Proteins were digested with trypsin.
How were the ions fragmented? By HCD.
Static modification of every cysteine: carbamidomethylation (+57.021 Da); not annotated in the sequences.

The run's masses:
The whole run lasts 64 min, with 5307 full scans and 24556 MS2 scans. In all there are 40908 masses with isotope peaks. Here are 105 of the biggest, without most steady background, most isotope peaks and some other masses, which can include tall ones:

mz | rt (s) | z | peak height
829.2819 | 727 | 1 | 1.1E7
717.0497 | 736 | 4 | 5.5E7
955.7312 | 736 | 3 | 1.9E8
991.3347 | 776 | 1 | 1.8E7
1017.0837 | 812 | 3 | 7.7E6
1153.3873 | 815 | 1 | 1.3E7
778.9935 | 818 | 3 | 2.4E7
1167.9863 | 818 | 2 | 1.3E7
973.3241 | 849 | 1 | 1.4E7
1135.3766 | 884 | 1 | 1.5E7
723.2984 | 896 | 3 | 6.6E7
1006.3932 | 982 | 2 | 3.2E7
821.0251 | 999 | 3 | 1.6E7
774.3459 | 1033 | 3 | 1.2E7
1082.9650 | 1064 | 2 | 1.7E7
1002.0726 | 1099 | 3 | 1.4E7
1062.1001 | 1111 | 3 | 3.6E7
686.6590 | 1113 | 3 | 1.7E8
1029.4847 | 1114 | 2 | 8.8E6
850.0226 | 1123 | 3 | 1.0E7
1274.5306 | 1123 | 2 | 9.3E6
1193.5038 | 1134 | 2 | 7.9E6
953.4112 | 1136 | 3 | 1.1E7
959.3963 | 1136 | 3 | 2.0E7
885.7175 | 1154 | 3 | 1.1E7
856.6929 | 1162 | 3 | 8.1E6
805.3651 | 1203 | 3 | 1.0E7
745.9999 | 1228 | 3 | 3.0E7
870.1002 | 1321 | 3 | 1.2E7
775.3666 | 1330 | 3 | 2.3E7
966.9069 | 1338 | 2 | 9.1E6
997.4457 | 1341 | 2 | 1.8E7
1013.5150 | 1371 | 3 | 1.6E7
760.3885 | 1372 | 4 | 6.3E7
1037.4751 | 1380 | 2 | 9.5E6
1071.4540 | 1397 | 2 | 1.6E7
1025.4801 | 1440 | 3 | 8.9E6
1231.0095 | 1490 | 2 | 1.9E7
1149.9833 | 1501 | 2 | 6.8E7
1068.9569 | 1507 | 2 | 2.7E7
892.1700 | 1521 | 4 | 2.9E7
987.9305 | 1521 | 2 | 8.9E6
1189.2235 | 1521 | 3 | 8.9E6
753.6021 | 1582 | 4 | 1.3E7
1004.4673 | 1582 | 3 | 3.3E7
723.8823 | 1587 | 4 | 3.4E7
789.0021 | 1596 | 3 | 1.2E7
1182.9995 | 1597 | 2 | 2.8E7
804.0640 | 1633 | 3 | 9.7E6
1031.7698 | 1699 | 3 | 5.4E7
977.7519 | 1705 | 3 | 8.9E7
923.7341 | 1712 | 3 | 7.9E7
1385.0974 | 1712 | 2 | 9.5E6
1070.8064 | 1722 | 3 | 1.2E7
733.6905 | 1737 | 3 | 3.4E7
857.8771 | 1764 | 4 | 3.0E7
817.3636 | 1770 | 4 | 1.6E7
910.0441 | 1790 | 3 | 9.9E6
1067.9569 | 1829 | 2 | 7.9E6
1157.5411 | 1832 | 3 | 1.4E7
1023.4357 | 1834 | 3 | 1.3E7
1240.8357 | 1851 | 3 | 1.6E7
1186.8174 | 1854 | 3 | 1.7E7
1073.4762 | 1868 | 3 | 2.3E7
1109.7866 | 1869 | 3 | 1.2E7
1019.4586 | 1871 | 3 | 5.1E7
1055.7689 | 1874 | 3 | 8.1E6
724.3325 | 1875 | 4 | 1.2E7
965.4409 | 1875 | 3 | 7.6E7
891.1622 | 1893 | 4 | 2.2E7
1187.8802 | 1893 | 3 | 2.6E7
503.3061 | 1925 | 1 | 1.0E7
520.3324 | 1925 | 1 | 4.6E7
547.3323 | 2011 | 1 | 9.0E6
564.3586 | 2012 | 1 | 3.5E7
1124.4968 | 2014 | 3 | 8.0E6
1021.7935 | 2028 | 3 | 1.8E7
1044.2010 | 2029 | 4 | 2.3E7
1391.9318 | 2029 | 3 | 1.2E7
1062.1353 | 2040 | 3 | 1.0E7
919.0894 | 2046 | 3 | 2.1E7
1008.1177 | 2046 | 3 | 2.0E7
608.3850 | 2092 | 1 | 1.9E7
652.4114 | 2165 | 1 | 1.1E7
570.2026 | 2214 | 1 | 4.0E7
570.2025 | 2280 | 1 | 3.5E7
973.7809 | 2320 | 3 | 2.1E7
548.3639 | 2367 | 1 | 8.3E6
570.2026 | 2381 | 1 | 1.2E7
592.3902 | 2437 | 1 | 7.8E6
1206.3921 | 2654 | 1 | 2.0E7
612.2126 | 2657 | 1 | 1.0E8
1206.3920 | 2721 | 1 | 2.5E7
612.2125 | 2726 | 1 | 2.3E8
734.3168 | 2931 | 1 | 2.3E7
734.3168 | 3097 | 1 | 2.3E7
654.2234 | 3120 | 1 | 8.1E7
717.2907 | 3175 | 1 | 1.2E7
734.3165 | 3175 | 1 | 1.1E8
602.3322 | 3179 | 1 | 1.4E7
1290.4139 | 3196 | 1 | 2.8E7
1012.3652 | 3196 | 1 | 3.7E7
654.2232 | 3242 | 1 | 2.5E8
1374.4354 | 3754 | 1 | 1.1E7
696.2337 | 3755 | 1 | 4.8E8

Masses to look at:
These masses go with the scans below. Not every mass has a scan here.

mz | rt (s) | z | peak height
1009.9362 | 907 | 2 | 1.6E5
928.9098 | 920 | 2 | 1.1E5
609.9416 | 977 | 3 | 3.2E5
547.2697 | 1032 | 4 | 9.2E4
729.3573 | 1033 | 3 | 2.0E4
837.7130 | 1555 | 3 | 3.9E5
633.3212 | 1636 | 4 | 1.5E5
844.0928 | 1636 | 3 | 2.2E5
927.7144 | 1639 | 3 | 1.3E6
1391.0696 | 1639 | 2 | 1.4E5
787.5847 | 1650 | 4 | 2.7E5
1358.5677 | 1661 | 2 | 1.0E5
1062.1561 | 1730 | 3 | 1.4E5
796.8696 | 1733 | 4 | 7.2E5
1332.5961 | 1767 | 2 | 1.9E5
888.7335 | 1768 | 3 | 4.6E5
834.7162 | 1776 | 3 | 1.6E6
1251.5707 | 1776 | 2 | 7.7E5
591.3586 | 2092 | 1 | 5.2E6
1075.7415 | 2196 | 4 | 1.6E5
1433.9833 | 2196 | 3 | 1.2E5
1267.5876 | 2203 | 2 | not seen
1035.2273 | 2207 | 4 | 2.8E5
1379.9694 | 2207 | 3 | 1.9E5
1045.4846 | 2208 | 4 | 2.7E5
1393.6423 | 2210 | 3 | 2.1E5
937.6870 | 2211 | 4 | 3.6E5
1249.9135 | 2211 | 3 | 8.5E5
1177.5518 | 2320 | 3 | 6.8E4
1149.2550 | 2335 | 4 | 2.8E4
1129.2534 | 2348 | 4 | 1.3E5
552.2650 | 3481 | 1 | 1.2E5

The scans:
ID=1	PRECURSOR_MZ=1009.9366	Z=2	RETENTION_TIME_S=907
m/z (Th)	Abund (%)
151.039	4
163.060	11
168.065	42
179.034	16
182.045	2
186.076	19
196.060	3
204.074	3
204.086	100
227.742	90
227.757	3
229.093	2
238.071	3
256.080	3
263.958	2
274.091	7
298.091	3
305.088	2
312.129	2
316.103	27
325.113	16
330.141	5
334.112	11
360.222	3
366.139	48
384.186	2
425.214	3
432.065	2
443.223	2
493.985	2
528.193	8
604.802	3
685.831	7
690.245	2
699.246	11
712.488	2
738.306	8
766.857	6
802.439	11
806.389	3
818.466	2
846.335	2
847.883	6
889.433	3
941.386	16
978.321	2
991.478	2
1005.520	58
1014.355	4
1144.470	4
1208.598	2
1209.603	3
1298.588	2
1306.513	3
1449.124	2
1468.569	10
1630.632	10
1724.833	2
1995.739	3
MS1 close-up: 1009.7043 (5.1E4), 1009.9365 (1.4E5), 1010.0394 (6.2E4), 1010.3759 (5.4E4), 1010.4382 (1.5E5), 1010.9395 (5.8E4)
Marked peaks:
360.22 → y(3) +VNK
229.09 → b(2) +NN
330.14 → b(3) +T
443.22 → b(4) +I
312.13 → b(3)-H2O
425.21 → b(4)-H2O
168.07 → ox HexNAc-2H2O
186.08 → ox HexNAc-H2O
204.09 → ox HexNAc
366.14 → ox HexHexNAc
528.19 → ox Hex2HexNAc
604.80 → Y2++
685.83 → Y3++
766.86 → Y4++
802.44 → Y0
847.88 → Y5++
1005.52 → Y1
1208.60 → Y2
1209.60 → Y2 13C
Best match: N[Glycan:HexNAc2Hex5]NTIVNK, good

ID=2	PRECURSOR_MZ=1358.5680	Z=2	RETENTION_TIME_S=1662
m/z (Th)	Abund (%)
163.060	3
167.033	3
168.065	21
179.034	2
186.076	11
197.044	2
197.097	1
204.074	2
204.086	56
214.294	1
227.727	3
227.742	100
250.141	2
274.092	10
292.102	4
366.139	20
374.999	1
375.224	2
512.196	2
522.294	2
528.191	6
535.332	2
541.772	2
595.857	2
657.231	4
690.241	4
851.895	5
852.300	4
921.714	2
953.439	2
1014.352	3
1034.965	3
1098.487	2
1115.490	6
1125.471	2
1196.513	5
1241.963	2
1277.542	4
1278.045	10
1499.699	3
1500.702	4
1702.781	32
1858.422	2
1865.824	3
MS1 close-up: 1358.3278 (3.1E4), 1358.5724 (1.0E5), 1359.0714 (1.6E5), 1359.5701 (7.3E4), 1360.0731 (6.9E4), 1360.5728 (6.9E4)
Marked peaks: none made
Best match: none found

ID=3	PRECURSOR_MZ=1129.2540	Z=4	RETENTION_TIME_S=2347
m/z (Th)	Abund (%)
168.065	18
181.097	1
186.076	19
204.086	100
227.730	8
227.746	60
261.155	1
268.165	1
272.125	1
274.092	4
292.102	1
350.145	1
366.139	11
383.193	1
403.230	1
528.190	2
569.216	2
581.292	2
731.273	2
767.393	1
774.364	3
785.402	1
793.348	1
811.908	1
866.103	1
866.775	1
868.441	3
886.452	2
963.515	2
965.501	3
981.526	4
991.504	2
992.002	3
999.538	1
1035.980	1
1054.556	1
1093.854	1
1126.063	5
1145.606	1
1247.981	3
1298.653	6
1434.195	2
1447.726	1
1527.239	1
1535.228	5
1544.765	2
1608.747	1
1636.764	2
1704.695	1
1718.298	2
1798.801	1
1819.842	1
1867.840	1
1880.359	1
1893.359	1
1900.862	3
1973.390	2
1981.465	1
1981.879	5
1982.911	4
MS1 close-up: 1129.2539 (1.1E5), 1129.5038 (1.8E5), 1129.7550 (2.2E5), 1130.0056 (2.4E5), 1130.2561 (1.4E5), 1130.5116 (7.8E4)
Marked peaks:
261.16 → y(2) +NK
403.23 → y(4) +AA
793.35 → y(7) +TCE
1867.84 → y(18)
272.13 → b(3) +AEA
785.40 → b(8)
886.45 → b(9) +T
999.54 → b(10) +L
767.39 → b(8)-H2O
868.44 → b(9)-H2O
981.53 → b(10)-H2O
168.07 → ox HexNAc-2H2O
186.08 → ox HexNAc-H2O
204.09 → ox HexNAc
366.14 → ox HexHexNAc
528.19 → ox Hex2HexNAc
1535.23 → Y1++
1636.76 → Y2++
1798.80 → Y4++
268.17 → int. LPG
Best match: AEALGETLTLPGLVSADNGTYTCEAANK plus an N-glycan near 1648 Da; its composition is open, good

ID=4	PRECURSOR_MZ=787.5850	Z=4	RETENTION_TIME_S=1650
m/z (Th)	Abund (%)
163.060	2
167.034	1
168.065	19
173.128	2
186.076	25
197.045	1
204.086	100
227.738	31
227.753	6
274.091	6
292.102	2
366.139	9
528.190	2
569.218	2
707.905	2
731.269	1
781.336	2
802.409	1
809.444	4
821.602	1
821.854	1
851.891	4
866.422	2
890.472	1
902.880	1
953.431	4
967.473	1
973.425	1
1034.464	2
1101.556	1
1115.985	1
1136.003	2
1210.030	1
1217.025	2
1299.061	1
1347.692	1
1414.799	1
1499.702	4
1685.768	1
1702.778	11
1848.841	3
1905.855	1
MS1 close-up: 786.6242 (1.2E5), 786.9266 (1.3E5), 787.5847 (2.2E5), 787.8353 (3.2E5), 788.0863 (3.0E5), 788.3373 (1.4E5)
Marked peaks: none made
Best match: unknown

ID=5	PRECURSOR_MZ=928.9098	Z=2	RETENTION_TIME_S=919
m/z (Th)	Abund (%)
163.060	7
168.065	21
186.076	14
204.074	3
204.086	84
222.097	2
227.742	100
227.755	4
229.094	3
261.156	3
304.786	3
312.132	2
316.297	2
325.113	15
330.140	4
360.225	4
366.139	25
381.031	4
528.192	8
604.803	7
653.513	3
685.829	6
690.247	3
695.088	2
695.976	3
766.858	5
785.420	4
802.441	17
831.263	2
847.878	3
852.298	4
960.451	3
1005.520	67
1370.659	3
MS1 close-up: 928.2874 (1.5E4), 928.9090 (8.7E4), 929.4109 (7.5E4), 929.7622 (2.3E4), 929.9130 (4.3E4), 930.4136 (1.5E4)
Marked peaks:
261.16 → y(2) +NK
360.23 → y(3) +V
229.09 → b(2) +NN
330.14 → b(3) +T
312.13 → b(3)-H2O
168.07 → ox HexNAc-2H2O
186.08 → ox HexNAc-H2O
204.09 → ox HexNAc
366.14 → ox HexHexNAc
528.19 → ox Hex2HexNAc
604.80 → Y2++
685.83 → Y3++
766.86 → Y4++
802.44 → Y0
847.88 → Y5++
1005.52 → Y1
1370.66 → Y3
Best match: N[Glycan:HexNAc2Hex4]NTIVNK, good

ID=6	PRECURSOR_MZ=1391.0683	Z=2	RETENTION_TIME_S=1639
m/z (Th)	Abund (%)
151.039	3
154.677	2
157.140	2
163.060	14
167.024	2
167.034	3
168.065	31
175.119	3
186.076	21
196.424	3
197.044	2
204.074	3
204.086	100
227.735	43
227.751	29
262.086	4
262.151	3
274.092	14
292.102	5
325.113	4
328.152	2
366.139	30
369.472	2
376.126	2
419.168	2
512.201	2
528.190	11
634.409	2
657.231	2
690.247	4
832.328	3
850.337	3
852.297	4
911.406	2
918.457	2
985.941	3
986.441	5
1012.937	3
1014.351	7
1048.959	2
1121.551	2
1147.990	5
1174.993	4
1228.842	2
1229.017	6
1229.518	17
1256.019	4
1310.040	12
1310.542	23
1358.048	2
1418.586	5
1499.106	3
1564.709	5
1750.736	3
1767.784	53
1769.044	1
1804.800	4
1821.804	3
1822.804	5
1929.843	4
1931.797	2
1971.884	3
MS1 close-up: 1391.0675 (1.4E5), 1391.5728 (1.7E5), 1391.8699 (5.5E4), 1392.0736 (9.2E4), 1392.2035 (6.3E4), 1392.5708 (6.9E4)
Marked peaks:
175.12 → y(1) +R
262.15 → y(2) +S
262.09 → b(2) +TC
376.13 → b(3) +N
850.34 → b(7)
832.33 → b(7)-H2O
168.07 → ox HexNAc-2H2O
186.08 → ox HexNAc-H2O
204.09 → ox HexNAc
366.14 → ox HexHexNAc
528.19 → ox Hex2HexNAc
985.94 → Y2++
1147.99 → Y4++
1229.02 → Y5++
1564.71 → Y0
1767.78 → Y1
328.15 → int. PET
986.44 → Y2++ 13C
Best match: TCNPETFPLNESR plus an N-glycan near 1216 Da; its composition is open, good

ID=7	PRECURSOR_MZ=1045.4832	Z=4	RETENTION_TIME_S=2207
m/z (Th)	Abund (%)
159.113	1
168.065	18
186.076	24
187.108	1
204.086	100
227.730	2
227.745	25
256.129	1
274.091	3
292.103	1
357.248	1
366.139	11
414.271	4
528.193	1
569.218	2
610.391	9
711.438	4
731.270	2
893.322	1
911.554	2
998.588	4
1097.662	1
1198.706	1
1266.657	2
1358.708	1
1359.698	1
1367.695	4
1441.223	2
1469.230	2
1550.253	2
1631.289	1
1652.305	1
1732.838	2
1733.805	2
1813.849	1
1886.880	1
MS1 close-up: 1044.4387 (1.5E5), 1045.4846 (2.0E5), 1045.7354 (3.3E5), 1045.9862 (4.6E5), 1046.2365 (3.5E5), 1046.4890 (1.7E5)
Marked peaks:
357.25 → y(3) +PIK
414.27 → y(4) +G
610.39 → y(6) +PV
711.44 → y(7) +T
911.55 → y(9) +SL
998.59 → y(10) +S
1097.66 → y(11) +V
1198.71 → y(12) +T
187.11 → b(2) +SV
256.13 → b(3)-H2O
159.11 → a(2)
168.07 → ox HexNAc-2H2O
186.08 → ox HexNAc-H2O
204.09 → ox HexNAc
366.14 → ox HexHexNAc
528.19 → ox Hex2HexNAc
1367.70 → Y1++
1469.23 → Y2++
1550.25 → Y3++
1631.29 → Y4++
Best match: SVSVAAGDSATLNCTVSSLTPVGPIK carrying about 1648 Da of N-glycan of unsettled composition, good

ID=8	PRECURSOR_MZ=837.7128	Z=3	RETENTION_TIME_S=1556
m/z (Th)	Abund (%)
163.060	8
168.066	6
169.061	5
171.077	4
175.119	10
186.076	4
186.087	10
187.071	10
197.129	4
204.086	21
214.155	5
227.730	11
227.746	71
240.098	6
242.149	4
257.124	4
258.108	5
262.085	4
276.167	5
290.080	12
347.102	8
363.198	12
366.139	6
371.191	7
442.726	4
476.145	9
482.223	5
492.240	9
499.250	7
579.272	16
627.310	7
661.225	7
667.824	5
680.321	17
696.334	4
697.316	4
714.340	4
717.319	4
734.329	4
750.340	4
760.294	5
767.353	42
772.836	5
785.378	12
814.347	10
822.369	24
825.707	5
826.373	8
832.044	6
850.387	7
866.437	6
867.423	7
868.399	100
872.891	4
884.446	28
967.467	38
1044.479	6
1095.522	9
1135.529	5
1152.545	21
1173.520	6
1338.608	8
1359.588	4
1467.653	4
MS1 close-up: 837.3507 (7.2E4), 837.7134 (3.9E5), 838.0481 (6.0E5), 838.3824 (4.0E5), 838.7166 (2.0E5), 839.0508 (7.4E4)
Marked peaks:
175.12 → y(1) +R
276.17 → y(2) +T
363.20 → y(3) +S
492.24 → y(4) +E
579.27 → y(5) +S
680.32 → y(6) +T
767.35 → y(7) +S
868.40 → y(8) +T
967.47 → y(9) +V
1095.52 → y(10) +Q
1152.55 → y(11) +G
1338.61 → y(13) +GE
1467.65 → y(14) +E
734.33 → y(14)++
814.35 → y(15)++ +C
242.15 → b(2) +QL
371.19 → b(3) +E
499.25 → b(4) +Q
627.31 → b(5) +Q
714.34 → b(6) +S
785.38 → b(7) +A
884.45 → b(8) +V
1044.48 → b(9) +C
1173.52 → b(10) +E
1359.59 → b(12) +GE
850.39 → y(8)-H2O
1135.53 → y(11)-NH3
482.22 → b(4)-NH3
696.33 → b(6)-H2O
697.32 → b(6)-NH3
866.44 → b(8)-H2O
867.42 → b(8)-NH3
214.16 → a(2)
832.04 → p-NH3+++
169.06 → int. EG-H2O
186.09 → int. GQ
187.07 → int. EG
240.10 → int. EQ-H2O
257.12 → int. QQ
258.11 → int. EQ
262.09 → int. CE-CO
290.08 → int. CE
347.10 → int. CEG
476.15 → int. CEGE
Best match: QLEQQSAVCEGEGQVTSTSESTR, firm

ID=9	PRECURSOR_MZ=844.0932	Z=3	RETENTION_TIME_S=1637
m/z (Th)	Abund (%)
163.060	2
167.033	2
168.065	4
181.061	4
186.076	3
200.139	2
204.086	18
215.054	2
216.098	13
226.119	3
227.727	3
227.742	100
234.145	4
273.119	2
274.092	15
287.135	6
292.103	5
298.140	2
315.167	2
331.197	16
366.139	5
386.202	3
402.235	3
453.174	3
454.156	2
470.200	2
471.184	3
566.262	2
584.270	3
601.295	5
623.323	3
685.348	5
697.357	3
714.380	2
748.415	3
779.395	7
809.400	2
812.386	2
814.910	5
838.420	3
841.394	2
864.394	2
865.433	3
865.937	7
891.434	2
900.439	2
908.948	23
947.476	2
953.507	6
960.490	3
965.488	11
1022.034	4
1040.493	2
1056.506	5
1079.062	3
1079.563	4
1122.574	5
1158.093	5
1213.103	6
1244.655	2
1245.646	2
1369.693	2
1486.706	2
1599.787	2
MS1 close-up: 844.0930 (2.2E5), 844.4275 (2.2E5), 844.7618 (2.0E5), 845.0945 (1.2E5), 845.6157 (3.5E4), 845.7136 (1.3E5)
Marked peaks:
234.15 → y(2) +SK
331.20 → y(3) +P
402.24 → y(4) +A
953.51 → y(10)
779.40 → y(16)++
814.91 → y(17)++ +A
865.43 → y(18)++ +T
908.95 → y(19)++ +S
965.49 → y(20)++ +I
1022.03 → y(21)++ +L
1079.06 → y(22)++ +N
1122.57 → y(23)++ +S
1158.09 → y(24)++ +A
216.10 → b(2) +SQ
287.14 → b(3) +A
601.30 → b(6) +SNL
714.38 → b(7) +I
900.44 → y(19)-NH3++
470.20 → b(5)-H2O
471.18 → b(5)-NH3
584.27 → b(6)-NH3
697.36 → b(7)-NH3
1056.51 → b(22)-NH3++
838.42 → p-NH3+++
226.12 → int. GPA
273.12 → int. ASN
315.17 → int. SNL
386.20 → int. ASNL
1079.56 → y(22)++ 13C
Best match: SQASNLISTAGQQGPHPQTGPAAPSK, firm

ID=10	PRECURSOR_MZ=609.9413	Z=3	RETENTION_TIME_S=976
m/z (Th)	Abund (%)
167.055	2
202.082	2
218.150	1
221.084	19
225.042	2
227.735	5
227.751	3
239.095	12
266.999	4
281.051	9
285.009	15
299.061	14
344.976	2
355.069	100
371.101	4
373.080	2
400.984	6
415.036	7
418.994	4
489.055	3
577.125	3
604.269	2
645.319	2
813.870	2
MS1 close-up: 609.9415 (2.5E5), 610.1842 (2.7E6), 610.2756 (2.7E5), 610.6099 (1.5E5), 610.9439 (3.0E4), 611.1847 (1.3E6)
Marked peaks:
218.15 → y(2) +AK
645.32 → y(6)
813.87 → y(15)++
202.08 → b(2) +SN
604.27 → p-NH3+++
Best match: SNSQENVEASHPSQDAK, tentative

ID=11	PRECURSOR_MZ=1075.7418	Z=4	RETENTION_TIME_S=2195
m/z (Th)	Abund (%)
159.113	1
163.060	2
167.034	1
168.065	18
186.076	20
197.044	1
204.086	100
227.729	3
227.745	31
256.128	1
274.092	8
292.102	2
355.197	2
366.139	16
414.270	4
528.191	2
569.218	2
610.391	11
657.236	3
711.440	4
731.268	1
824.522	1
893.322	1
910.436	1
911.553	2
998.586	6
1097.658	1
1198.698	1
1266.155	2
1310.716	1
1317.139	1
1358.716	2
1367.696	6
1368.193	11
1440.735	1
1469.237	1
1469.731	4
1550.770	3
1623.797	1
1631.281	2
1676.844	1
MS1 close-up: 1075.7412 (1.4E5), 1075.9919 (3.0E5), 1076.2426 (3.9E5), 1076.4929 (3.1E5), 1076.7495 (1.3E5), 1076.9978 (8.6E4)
Marked peaks:
414.27 → y(4)
610.39 → y(6) +PV
711.44 → y(7) +T
824.52 → y(8) +L
911.55 → y(9) +S
998.59 → y(10) +S
1097.66 → y(11) +V
1198.70 → y(12) +T
256.13 → b(3)-H2O
355.20 → b(4)-H2O
159.11 → a(2)
168.07 → ox HexNAc-2H2O
186.08 → ox HexNAc-H2O
204.09 → ox HexNAc
366.14 → ox HexHexNAc
528.19 → ox Hex2HexNAc
1266.16 → Y0++
1367.70 → Y1++
1469.24 → Y2++
1631.28 → Y4++
1368.19 → Y1++ 13C
Best match: SVSVAAGDSATLNCTVSSLTPVGPIK plus an N-glycan near 1769 Da; its composition is open, good

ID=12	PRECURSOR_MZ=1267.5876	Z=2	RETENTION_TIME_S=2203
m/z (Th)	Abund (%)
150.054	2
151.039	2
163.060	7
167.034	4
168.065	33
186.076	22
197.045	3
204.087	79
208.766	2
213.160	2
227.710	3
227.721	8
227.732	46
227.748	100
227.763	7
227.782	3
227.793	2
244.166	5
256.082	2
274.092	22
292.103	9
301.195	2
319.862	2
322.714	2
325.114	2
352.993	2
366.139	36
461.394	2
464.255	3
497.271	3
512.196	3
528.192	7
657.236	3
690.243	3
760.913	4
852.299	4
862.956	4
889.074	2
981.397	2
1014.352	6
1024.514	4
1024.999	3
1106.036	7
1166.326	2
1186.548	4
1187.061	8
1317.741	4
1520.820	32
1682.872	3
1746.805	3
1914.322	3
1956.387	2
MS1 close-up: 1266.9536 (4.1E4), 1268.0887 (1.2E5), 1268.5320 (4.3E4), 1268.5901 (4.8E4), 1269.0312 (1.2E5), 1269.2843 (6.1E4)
Marked peaks:
244.17 → y(2) +PK
464.26 → y(4) +GY
213.16 → b(2) +LV
168.07 → ox HexNAc-2H2O
186.08 → ox HexNAc-H2O
204.09 → ox HexNAc
366.14 → ox HexHexNAc
528.19 → ox Hex2HexNAc
760.91 → Y1++
1024.51 → Y4++
1317.74 → Y0
1520.82 → Y1
Best match: LVVNISDLGYPK carrying about 1216 Da of N-glycan of unsettled composition, good

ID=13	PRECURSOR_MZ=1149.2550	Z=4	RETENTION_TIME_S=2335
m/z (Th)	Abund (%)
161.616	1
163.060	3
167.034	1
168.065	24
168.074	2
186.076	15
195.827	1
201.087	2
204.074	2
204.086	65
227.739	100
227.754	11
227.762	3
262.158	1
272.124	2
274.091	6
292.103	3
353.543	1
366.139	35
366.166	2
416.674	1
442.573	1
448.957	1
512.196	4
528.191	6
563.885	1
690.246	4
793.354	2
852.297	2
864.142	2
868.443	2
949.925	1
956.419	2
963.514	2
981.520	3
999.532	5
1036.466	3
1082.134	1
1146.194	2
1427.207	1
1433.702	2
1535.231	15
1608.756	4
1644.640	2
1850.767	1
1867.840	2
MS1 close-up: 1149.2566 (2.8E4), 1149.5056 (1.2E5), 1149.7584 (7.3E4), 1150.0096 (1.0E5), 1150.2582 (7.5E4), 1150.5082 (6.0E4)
Marked peaks: none made
Best match: unassigned

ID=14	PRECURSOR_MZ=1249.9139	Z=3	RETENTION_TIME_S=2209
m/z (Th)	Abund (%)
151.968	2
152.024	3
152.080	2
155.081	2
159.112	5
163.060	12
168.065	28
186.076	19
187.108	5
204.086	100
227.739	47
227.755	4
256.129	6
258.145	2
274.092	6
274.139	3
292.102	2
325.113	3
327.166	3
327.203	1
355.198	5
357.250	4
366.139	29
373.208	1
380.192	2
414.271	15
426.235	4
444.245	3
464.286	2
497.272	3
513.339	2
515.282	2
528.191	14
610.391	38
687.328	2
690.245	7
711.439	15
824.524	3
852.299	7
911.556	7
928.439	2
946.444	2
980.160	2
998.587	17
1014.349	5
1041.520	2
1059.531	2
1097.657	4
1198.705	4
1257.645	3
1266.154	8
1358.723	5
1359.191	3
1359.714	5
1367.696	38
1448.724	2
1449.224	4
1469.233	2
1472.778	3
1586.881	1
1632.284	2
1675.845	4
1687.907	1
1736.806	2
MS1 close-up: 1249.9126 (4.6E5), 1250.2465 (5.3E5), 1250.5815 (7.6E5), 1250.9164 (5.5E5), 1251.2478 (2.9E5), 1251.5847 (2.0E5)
Marked peaks:
357.25 → y(3) +PIK
414.27 → y(4) +G
513.34 → y(5) +V
610.39 → y(6) +P
711.44 → y(7) +T
824.52 → y(8) +L
911.56 → y(9) +S
998.59 → y(10) +S
1097.66 → y(11) +V
1198.71 → y(12) +T
1358.72 → y(13) +C
1472.78 → y(14) +N
187.11 → b(2) +SV
274.14 → b(3) +S
373.21 → b(4) +V
444.25 → b(5) +A
515.28 → b(6) +A
687.33 → b(8) +GD
946.44 → b(11) +SAT
1059.53 → b(12) +L
256.13 → b(3)-H2O
355.20 → b(4)-H2O
426.24 → b(5)-H2O
497.27 → b(6)-H2O
928.44 → b(11)-H2O
1041.52 → b(12)-H2O
159.11 → a(2)
168.07 → ox HexNAc-2H2O
186.08 → ox HexNAc-H2O
204.09 → ox HexNAc
366.14 → ox HexHexNAc
528.19 → ox Hex2HexNAc
1266.15 → Y0++
1367.70 → Y1++
1469.23 → Y2++
155.08 → int. GP
258.15 → int. SVA
464.29 → int. PVGPI
Best match: SVSVAAGDSATLNCTVSSLTPVGPIK plus an N-glycan near 1216 Da; its composition is open, good

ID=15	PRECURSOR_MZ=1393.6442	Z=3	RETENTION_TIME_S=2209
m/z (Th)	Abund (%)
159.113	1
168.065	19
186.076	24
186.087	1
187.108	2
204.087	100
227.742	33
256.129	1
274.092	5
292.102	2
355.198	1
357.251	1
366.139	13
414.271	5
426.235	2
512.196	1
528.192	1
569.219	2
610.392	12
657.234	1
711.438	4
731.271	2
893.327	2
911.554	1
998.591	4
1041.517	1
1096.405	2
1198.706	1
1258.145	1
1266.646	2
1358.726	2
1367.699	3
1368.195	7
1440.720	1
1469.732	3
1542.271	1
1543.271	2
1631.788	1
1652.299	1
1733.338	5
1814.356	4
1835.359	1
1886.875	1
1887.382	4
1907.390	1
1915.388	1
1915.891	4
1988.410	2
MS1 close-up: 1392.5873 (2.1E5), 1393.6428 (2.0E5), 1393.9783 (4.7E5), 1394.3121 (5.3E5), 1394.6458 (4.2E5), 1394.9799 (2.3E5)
Marked peaks:
357.25 → y(3) +PIK
414.27 → y(4) +G
610.39 → y(6) +PV
711.44 → y(7) +T
911.55 → y(9) +SL
998.59 → y(10) +S
1198.71 → y(12) +TV
1358.73 → y(13) +C
187.11 → b(2) +SV
256.13 → b(3)-H2O
355.20 → b(4)-H2O
426.24 → b(5)-H2O
1041.52 → b(12)-H2O
159.11 → a(2)
168.07 → ox HexNAc-2H2O
186.08 → ox HexNAc-H2O
204.09 → ox HexNAc
366.14 → ox HexHexNAc
512.20 → ox HexHexNAcFuc
528.19 → ox Hex2HexNAc
1367.70 → Y1++
1440.72 → Y1+Fuc++
1542.27 → Y2+Fuc++
1368.20 → Y1++ 13C
Best match: SVSVAAGDSATLNCTVSSLTPVGPIK plus an N-glycan near 1648 Da; its composition is open, good

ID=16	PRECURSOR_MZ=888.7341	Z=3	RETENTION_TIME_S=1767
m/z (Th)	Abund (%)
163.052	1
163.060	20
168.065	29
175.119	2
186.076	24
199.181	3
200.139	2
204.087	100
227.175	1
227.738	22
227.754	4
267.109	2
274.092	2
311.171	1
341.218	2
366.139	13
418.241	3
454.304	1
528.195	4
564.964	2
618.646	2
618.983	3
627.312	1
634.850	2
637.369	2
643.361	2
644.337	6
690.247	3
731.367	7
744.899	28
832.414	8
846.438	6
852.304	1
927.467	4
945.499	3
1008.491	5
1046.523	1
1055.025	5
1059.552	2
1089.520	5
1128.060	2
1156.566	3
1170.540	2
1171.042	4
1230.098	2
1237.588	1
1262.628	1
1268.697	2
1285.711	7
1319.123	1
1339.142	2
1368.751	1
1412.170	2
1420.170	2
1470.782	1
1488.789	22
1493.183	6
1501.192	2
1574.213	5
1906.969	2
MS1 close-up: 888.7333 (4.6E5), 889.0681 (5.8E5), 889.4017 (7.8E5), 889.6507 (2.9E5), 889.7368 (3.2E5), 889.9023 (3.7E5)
Marked peaks:
175.12 → y(1) +R
418.24 → y(4) +ATA
644.34 → y(6) +PE
731.37 → y(7) +S
832.41 → y(8) +T
945.50 → y(9) +L
1059.55 → y(10) +N
227.18 → b(2) +LL
341.22 → b(3) +N
454.30 → b(4) +L
627.31 → y(6)-NH3
199.18 → a(2)
168.07 → ox HexNAc-2H2O
186.08 → ox HexNAc-H2O
204.09 → ox HexNAc
366.14 → ox HexHexNAc
528.20 → ox Hex2HexNAc
618.65 → Y3+++
643.36 → Y0++
744.90 → Y1++
846.44 → Y2++
927.47 → Y3++
1008.49 → Y4++
1089.52 → Y5++
1285.71 → Y0
1488.79 → Y1
618.98 → Y3+++ 13C
Best match: LLN[Glycan:HexNAc2Hex6]LTSPEATAR, good

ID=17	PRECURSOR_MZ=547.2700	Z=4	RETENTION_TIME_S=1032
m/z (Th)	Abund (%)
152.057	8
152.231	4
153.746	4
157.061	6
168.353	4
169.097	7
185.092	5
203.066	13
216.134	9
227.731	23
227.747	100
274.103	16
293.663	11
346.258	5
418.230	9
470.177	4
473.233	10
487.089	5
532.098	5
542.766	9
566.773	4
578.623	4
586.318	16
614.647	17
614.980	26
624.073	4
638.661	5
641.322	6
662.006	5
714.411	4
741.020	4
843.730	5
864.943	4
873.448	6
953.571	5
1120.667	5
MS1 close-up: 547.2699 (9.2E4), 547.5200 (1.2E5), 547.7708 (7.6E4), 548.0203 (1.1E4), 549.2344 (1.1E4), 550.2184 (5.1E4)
Marked peaks:
418.23 → y(4)
586.32 → y(6) +PA
293.66 → y(6)++
216.13 → b(2) +KS
473.23 → b(5) +DAA
641.32 → b(7) +PA
542.77 → p-H2O++++
274.10 → int. SDA
Best match: KSDAAPAASDSKPSSAEPAPSSK, good

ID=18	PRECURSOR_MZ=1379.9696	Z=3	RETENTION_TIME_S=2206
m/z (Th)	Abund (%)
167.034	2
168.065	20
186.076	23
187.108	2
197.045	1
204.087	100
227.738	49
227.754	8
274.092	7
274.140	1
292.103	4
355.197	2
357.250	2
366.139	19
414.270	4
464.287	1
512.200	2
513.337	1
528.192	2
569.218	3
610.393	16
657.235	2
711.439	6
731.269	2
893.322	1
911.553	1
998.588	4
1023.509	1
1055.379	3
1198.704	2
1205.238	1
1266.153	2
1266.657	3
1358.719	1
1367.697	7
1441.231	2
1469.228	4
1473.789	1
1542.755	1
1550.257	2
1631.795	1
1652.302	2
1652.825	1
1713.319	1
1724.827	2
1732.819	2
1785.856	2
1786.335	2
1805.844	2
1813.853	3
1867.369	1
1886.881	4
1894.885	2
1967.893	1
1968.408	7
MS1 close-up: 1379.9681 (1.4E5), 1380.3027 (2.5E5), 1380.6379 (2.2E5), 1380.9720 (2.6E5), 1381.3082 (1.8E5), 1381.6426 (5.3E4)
Marked peaks:
357.25 → y(3) +PIK
414.27 → y(4) +G
513.34 → y(5) +V
610.39 → y(6) +P
711.44 → y(7) +T
911.55 → y(9) +SL
998.59 → y(10) +S
1198.70 → y(12) +TV
187.11 → b(2) +SV
274.14 → b(3) +S
355.20 → b(4)-H2O
168.07 → ox HexNAc-2H2O
186.08 → ox HexNAc-H2O
204.09 → ox HexNAc
366.14 → ox HexHexNAc
512.20 → ox HexHexNAcFuc
528.19 → ox Hex2HexNAc
1266.15 → Y0++
1367.70 → Y1++
1469.23 → Y2++
1550.26 → Y3++
464.29 → int. PVGPI
1266.66 → Y0++ 13C
Best match: SVSVAAGDSATLNCTVSSLTPVGPIK carrying about 1607 Da of N-glycan of unsettled composition, good

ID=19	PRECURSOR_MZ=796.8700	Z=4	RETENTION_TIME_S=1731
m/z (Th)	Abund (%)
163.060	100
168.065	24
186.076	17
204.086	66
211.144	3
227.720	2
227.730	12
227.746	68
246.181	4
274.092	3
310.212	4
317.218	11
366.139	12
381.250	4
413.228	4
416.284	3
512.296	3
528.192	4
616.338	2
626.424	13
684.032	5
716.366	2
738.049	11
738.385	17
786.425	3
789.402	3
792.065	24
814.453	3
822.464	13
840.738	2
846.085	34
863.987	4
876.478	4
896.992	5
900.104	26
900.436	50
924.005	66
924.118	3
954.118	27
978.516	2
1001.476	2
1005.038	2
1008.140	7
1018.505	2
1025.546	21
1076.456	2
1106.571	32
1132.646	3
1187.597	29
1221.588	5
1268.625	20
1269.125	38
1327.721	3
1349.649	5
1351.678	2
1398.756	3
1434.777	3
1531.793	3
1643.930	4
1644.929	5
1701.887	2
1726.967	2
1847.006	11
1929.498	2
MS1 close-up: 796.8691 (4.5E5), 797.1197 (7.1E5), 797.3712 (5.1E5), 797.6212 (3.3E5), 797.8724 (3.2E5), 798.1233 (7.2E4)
Marked peaks:
246.18 → y(2) +VK
317.22 → y(3) +A
416.28 → y(4) +V
626.42 → y(6) +PL
1132.65 → y(10)
413.23 → b(3) +KFH
512.30 → b(4) +V
789.40 → b(6) +NY
1018.51 → b(8) +TQ
1327.72 → b(11) +PLV
1398.76 → b(12) +A
1001.48 → b(8)-NH3
168.07 → ox HexNAc-2H2O
186.08 → ox HexNAc-H2O
204.09 → ox HexNAc
366.14 → ox HexHexNAc
528.19 → ox Hex2HexNAc
616.34 → Y1+++
684.03 → Y2+++
738.05 → Y3+++
792.07 → Y4+++
822.46 → Y0++
846.09 → Y5+++
924.01 → Y1++
1025.55 → Y2++
1106.57 → Y3++
1187.60 → Y4++
1268.63 → Y5++
1643.93 → Y0
1847.01 → Y1
211.14 → int. PL
310.21 → int. PLV
381.25 → int. PLVA
738.39 → Y3+++ 13C
1269.13 → Y5++ 13C
1644.93 → Y0 13C
Best match: KFHVN[Glycan:HexNAc2Hex7]YTQPLVAVK, good

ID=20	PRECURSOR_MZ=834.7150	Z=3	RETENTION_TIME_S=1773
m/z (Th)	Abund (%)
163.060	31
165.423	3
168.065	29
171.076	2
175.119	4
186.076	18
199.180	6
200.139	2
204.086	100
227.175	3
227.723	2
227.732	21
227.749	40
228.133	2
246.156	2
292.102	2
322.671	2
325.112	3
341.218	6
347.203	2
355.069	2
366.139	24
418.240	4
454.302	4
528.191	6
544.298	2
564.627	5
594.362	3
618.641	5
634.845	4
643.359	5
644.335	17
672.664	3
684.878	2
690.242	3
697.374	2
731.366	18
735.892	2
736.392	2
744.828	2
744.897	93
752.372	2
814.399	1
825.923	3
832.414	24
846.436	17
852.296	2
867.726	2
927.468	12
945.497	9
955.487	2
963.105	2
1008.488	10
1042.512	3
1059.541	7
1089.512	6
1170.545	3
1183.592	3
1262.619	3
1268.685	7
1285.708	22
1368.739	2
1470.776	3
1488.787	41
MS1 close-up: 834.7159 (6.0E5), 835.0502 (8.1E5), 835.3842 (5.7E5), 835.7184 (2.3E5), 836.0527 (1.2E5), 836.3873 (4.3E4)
Marked peaks:
175.12 → y(1) +R
246.16 → y(2) +A
347.20 → y(3) +T
418.24 → y(4) +A
644.34 → y(6) +PE
322.67 → y(6)++
731.37 → y(7) +S
832.41 → y(8) +T
945.50 → y(9) +L
1059.54 → y(10) +N
227.18 → b(2) +LL
341.22 → b(3) +N
454.30 → b(4) +L
814.40 → y(8)-H2O
1042.51 → y(10)-NH3
199.18 → a(2)
168.07 → ox HexNAc-2H2O
186.08 → ox HexNAc-H2O
204.09 → ox HexNAc
366.14 → ox HexHexNAc
528.19 → ox Hex2HexNAc
564.63 → Y2+++
618.64 → Y3+++
643.36 → Y0++
672.66 → Y4+++
744.90 → Y1++
846.44 → Y2++
927.47 → Y3++
1008.49 → Y4++
1089.51 → Y5++
1285.71 → Y0
1488.79 → Y1
200.14 → int. LN-CO
228.13 → int. LN
Best match: LLNLTSPEATAR, glycosylated (about 1216 Da of glycan, composition uncertain), good

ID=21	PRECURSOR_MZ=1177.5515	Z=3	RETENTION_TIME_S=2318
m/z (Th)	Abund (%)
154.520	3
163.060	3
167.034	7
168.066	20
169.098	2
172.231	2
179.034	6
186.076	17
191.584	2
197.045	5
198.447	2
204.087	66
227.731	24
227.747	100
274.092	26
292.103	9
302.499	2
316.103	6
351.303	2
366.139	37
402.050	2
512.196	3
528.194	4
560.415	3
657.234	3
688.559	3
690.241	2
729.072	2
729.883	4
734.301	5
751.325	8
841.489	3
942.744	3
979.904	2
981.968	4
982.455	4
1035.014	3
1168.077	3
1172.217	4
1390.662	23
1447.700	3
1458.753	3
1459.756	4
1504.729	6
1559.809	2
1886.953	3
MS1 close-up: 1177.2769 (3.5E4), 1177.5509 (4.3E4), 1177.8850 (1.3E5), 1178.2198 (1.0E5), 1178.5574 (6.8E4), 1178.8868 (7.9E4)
Marked peaks:
841.49 → y(8)
1458.75 → y(15)
729.88 → y(15)++
1559.81 → y(16) +T
1886.95 → y(19) +PTE
1390.66 → y(27)++
751.33 → b(7)
734.30 → b(7)-NH3
1459.76 → y(15) 13C
Best match: SGSEYNLPAFMSLCSPTETPSGSSTTPSSGRPLK, tentative

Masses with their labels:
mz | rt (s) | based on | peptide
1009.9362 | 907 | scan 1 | N[Glycan:HexNAc2Hex5]NTIVNK
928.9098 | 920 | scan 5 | N[Glycan:HexNAc2Hex4]NTIVNK
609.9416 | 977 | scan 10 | SNSQENVEASHPSQDAK (uncertain)
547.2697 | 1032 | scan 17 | KSDAAPAASDSKPSSAEPAPSSK
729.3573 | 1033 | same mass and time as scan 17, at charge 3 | KSDAAPAASDSKPSSAEPAPSSK
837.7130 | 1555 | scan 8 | QLEQQSAVCEGEGQVTSTSESTR
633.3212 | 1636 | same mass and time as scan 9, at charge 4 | SQASNLISTAGQQGPHPQTGPAAPSK
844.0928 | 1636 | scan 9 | SQASNLISTAGQQGPHPQTGPAAPSK
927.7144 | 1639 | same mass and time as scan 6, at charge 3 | TCNPETFPLNESR carrying about 1216 Da of N-glycan of unsettled composition
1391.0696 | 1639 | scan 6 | TCNPETFPLNESR carrying about 1216 Da of N-glycan of unsettled composition
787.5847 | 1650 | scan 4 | no label
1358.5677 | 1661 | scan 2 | no label
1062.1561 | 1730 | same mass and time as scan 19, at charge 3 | KFHVN[Glycan:HexNAc2Hex7]YTQPLVAVK
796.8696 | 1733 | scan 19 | KFHVN[Glycan:HexNAc2Hex7]YTQPLVAVK
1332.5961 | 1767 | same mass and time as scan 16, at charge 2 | LLN[Glycan:HexNAc2Hex6]LTSPEATAR
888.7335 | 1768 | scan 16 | LLN[Glycan:HexNAc2Hex6]LTSPEATAR
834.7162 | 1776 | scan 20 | LLNLTSPEATAR with an N-glycan of about 1216 Da, composition not settled
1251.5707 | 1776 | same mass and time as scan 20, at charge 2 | LLNLTSPEATAR, glycosylated (about 1216 Da of glycan, composition uncertain)
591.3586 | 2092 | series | probably an ethoxylated polymer, in a series with steps of C2H4O
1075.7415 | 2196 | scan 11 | SVSVAAGDSATLNCTVSSLTPVGPIK with an N-glycan of about 1769 Da, composition not settled
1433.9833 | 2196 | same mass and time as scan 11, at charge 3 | SVSVAAGDSATLNCTVSSLTPVGPIK with an N-glycan of about 1769 Da, composition not settled
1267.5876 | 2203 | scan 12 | LVVNISDLGYPK with an N-glycan of about 1216 Da, composition not settled
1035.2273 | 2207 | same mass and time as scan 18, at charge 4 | SVSVAAGDSATLNCTVSSLTPVGPIK carrying about 1607 Da of N-glycan of unsettled composition
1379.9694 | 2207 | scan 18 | SVSVAAGDSATLNCTVSSLTPVGPIK with an N-glycan of about 1607 Da, composition not settled
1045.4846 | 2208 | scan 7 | SVSVAAGDSATLNCTVSSLTPVGPIK plus an N-glycan near 1648 Da; its composition is open
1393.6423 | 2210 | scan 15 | SVSVAAGDSATLNCTVSSLTPVGPIK with an N-glycan of about 1648 Da, composition not settled
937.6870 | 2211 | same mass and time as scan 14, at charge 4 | SVSVAAGDSATLNCTVSSLTPVGPIK carrying about 1216 Da of N-glycan of unsettled composition
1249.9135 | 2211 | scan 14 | SVSVAAGDSATLNCTVSSLTPVGPIK with an N-glycan of about 1216 Da, composition not settled
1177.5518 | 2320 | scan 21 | SGSEYNLPAFMSLCSPTETPSGSSTTPSSGRPLK (uncertain)
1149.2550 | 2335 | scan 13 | no label
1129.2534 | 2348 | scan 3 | AEALGETLTLPGLVSADNGTYTCEAANK carrying about 1648 Da of N-glycan of unsettled composition
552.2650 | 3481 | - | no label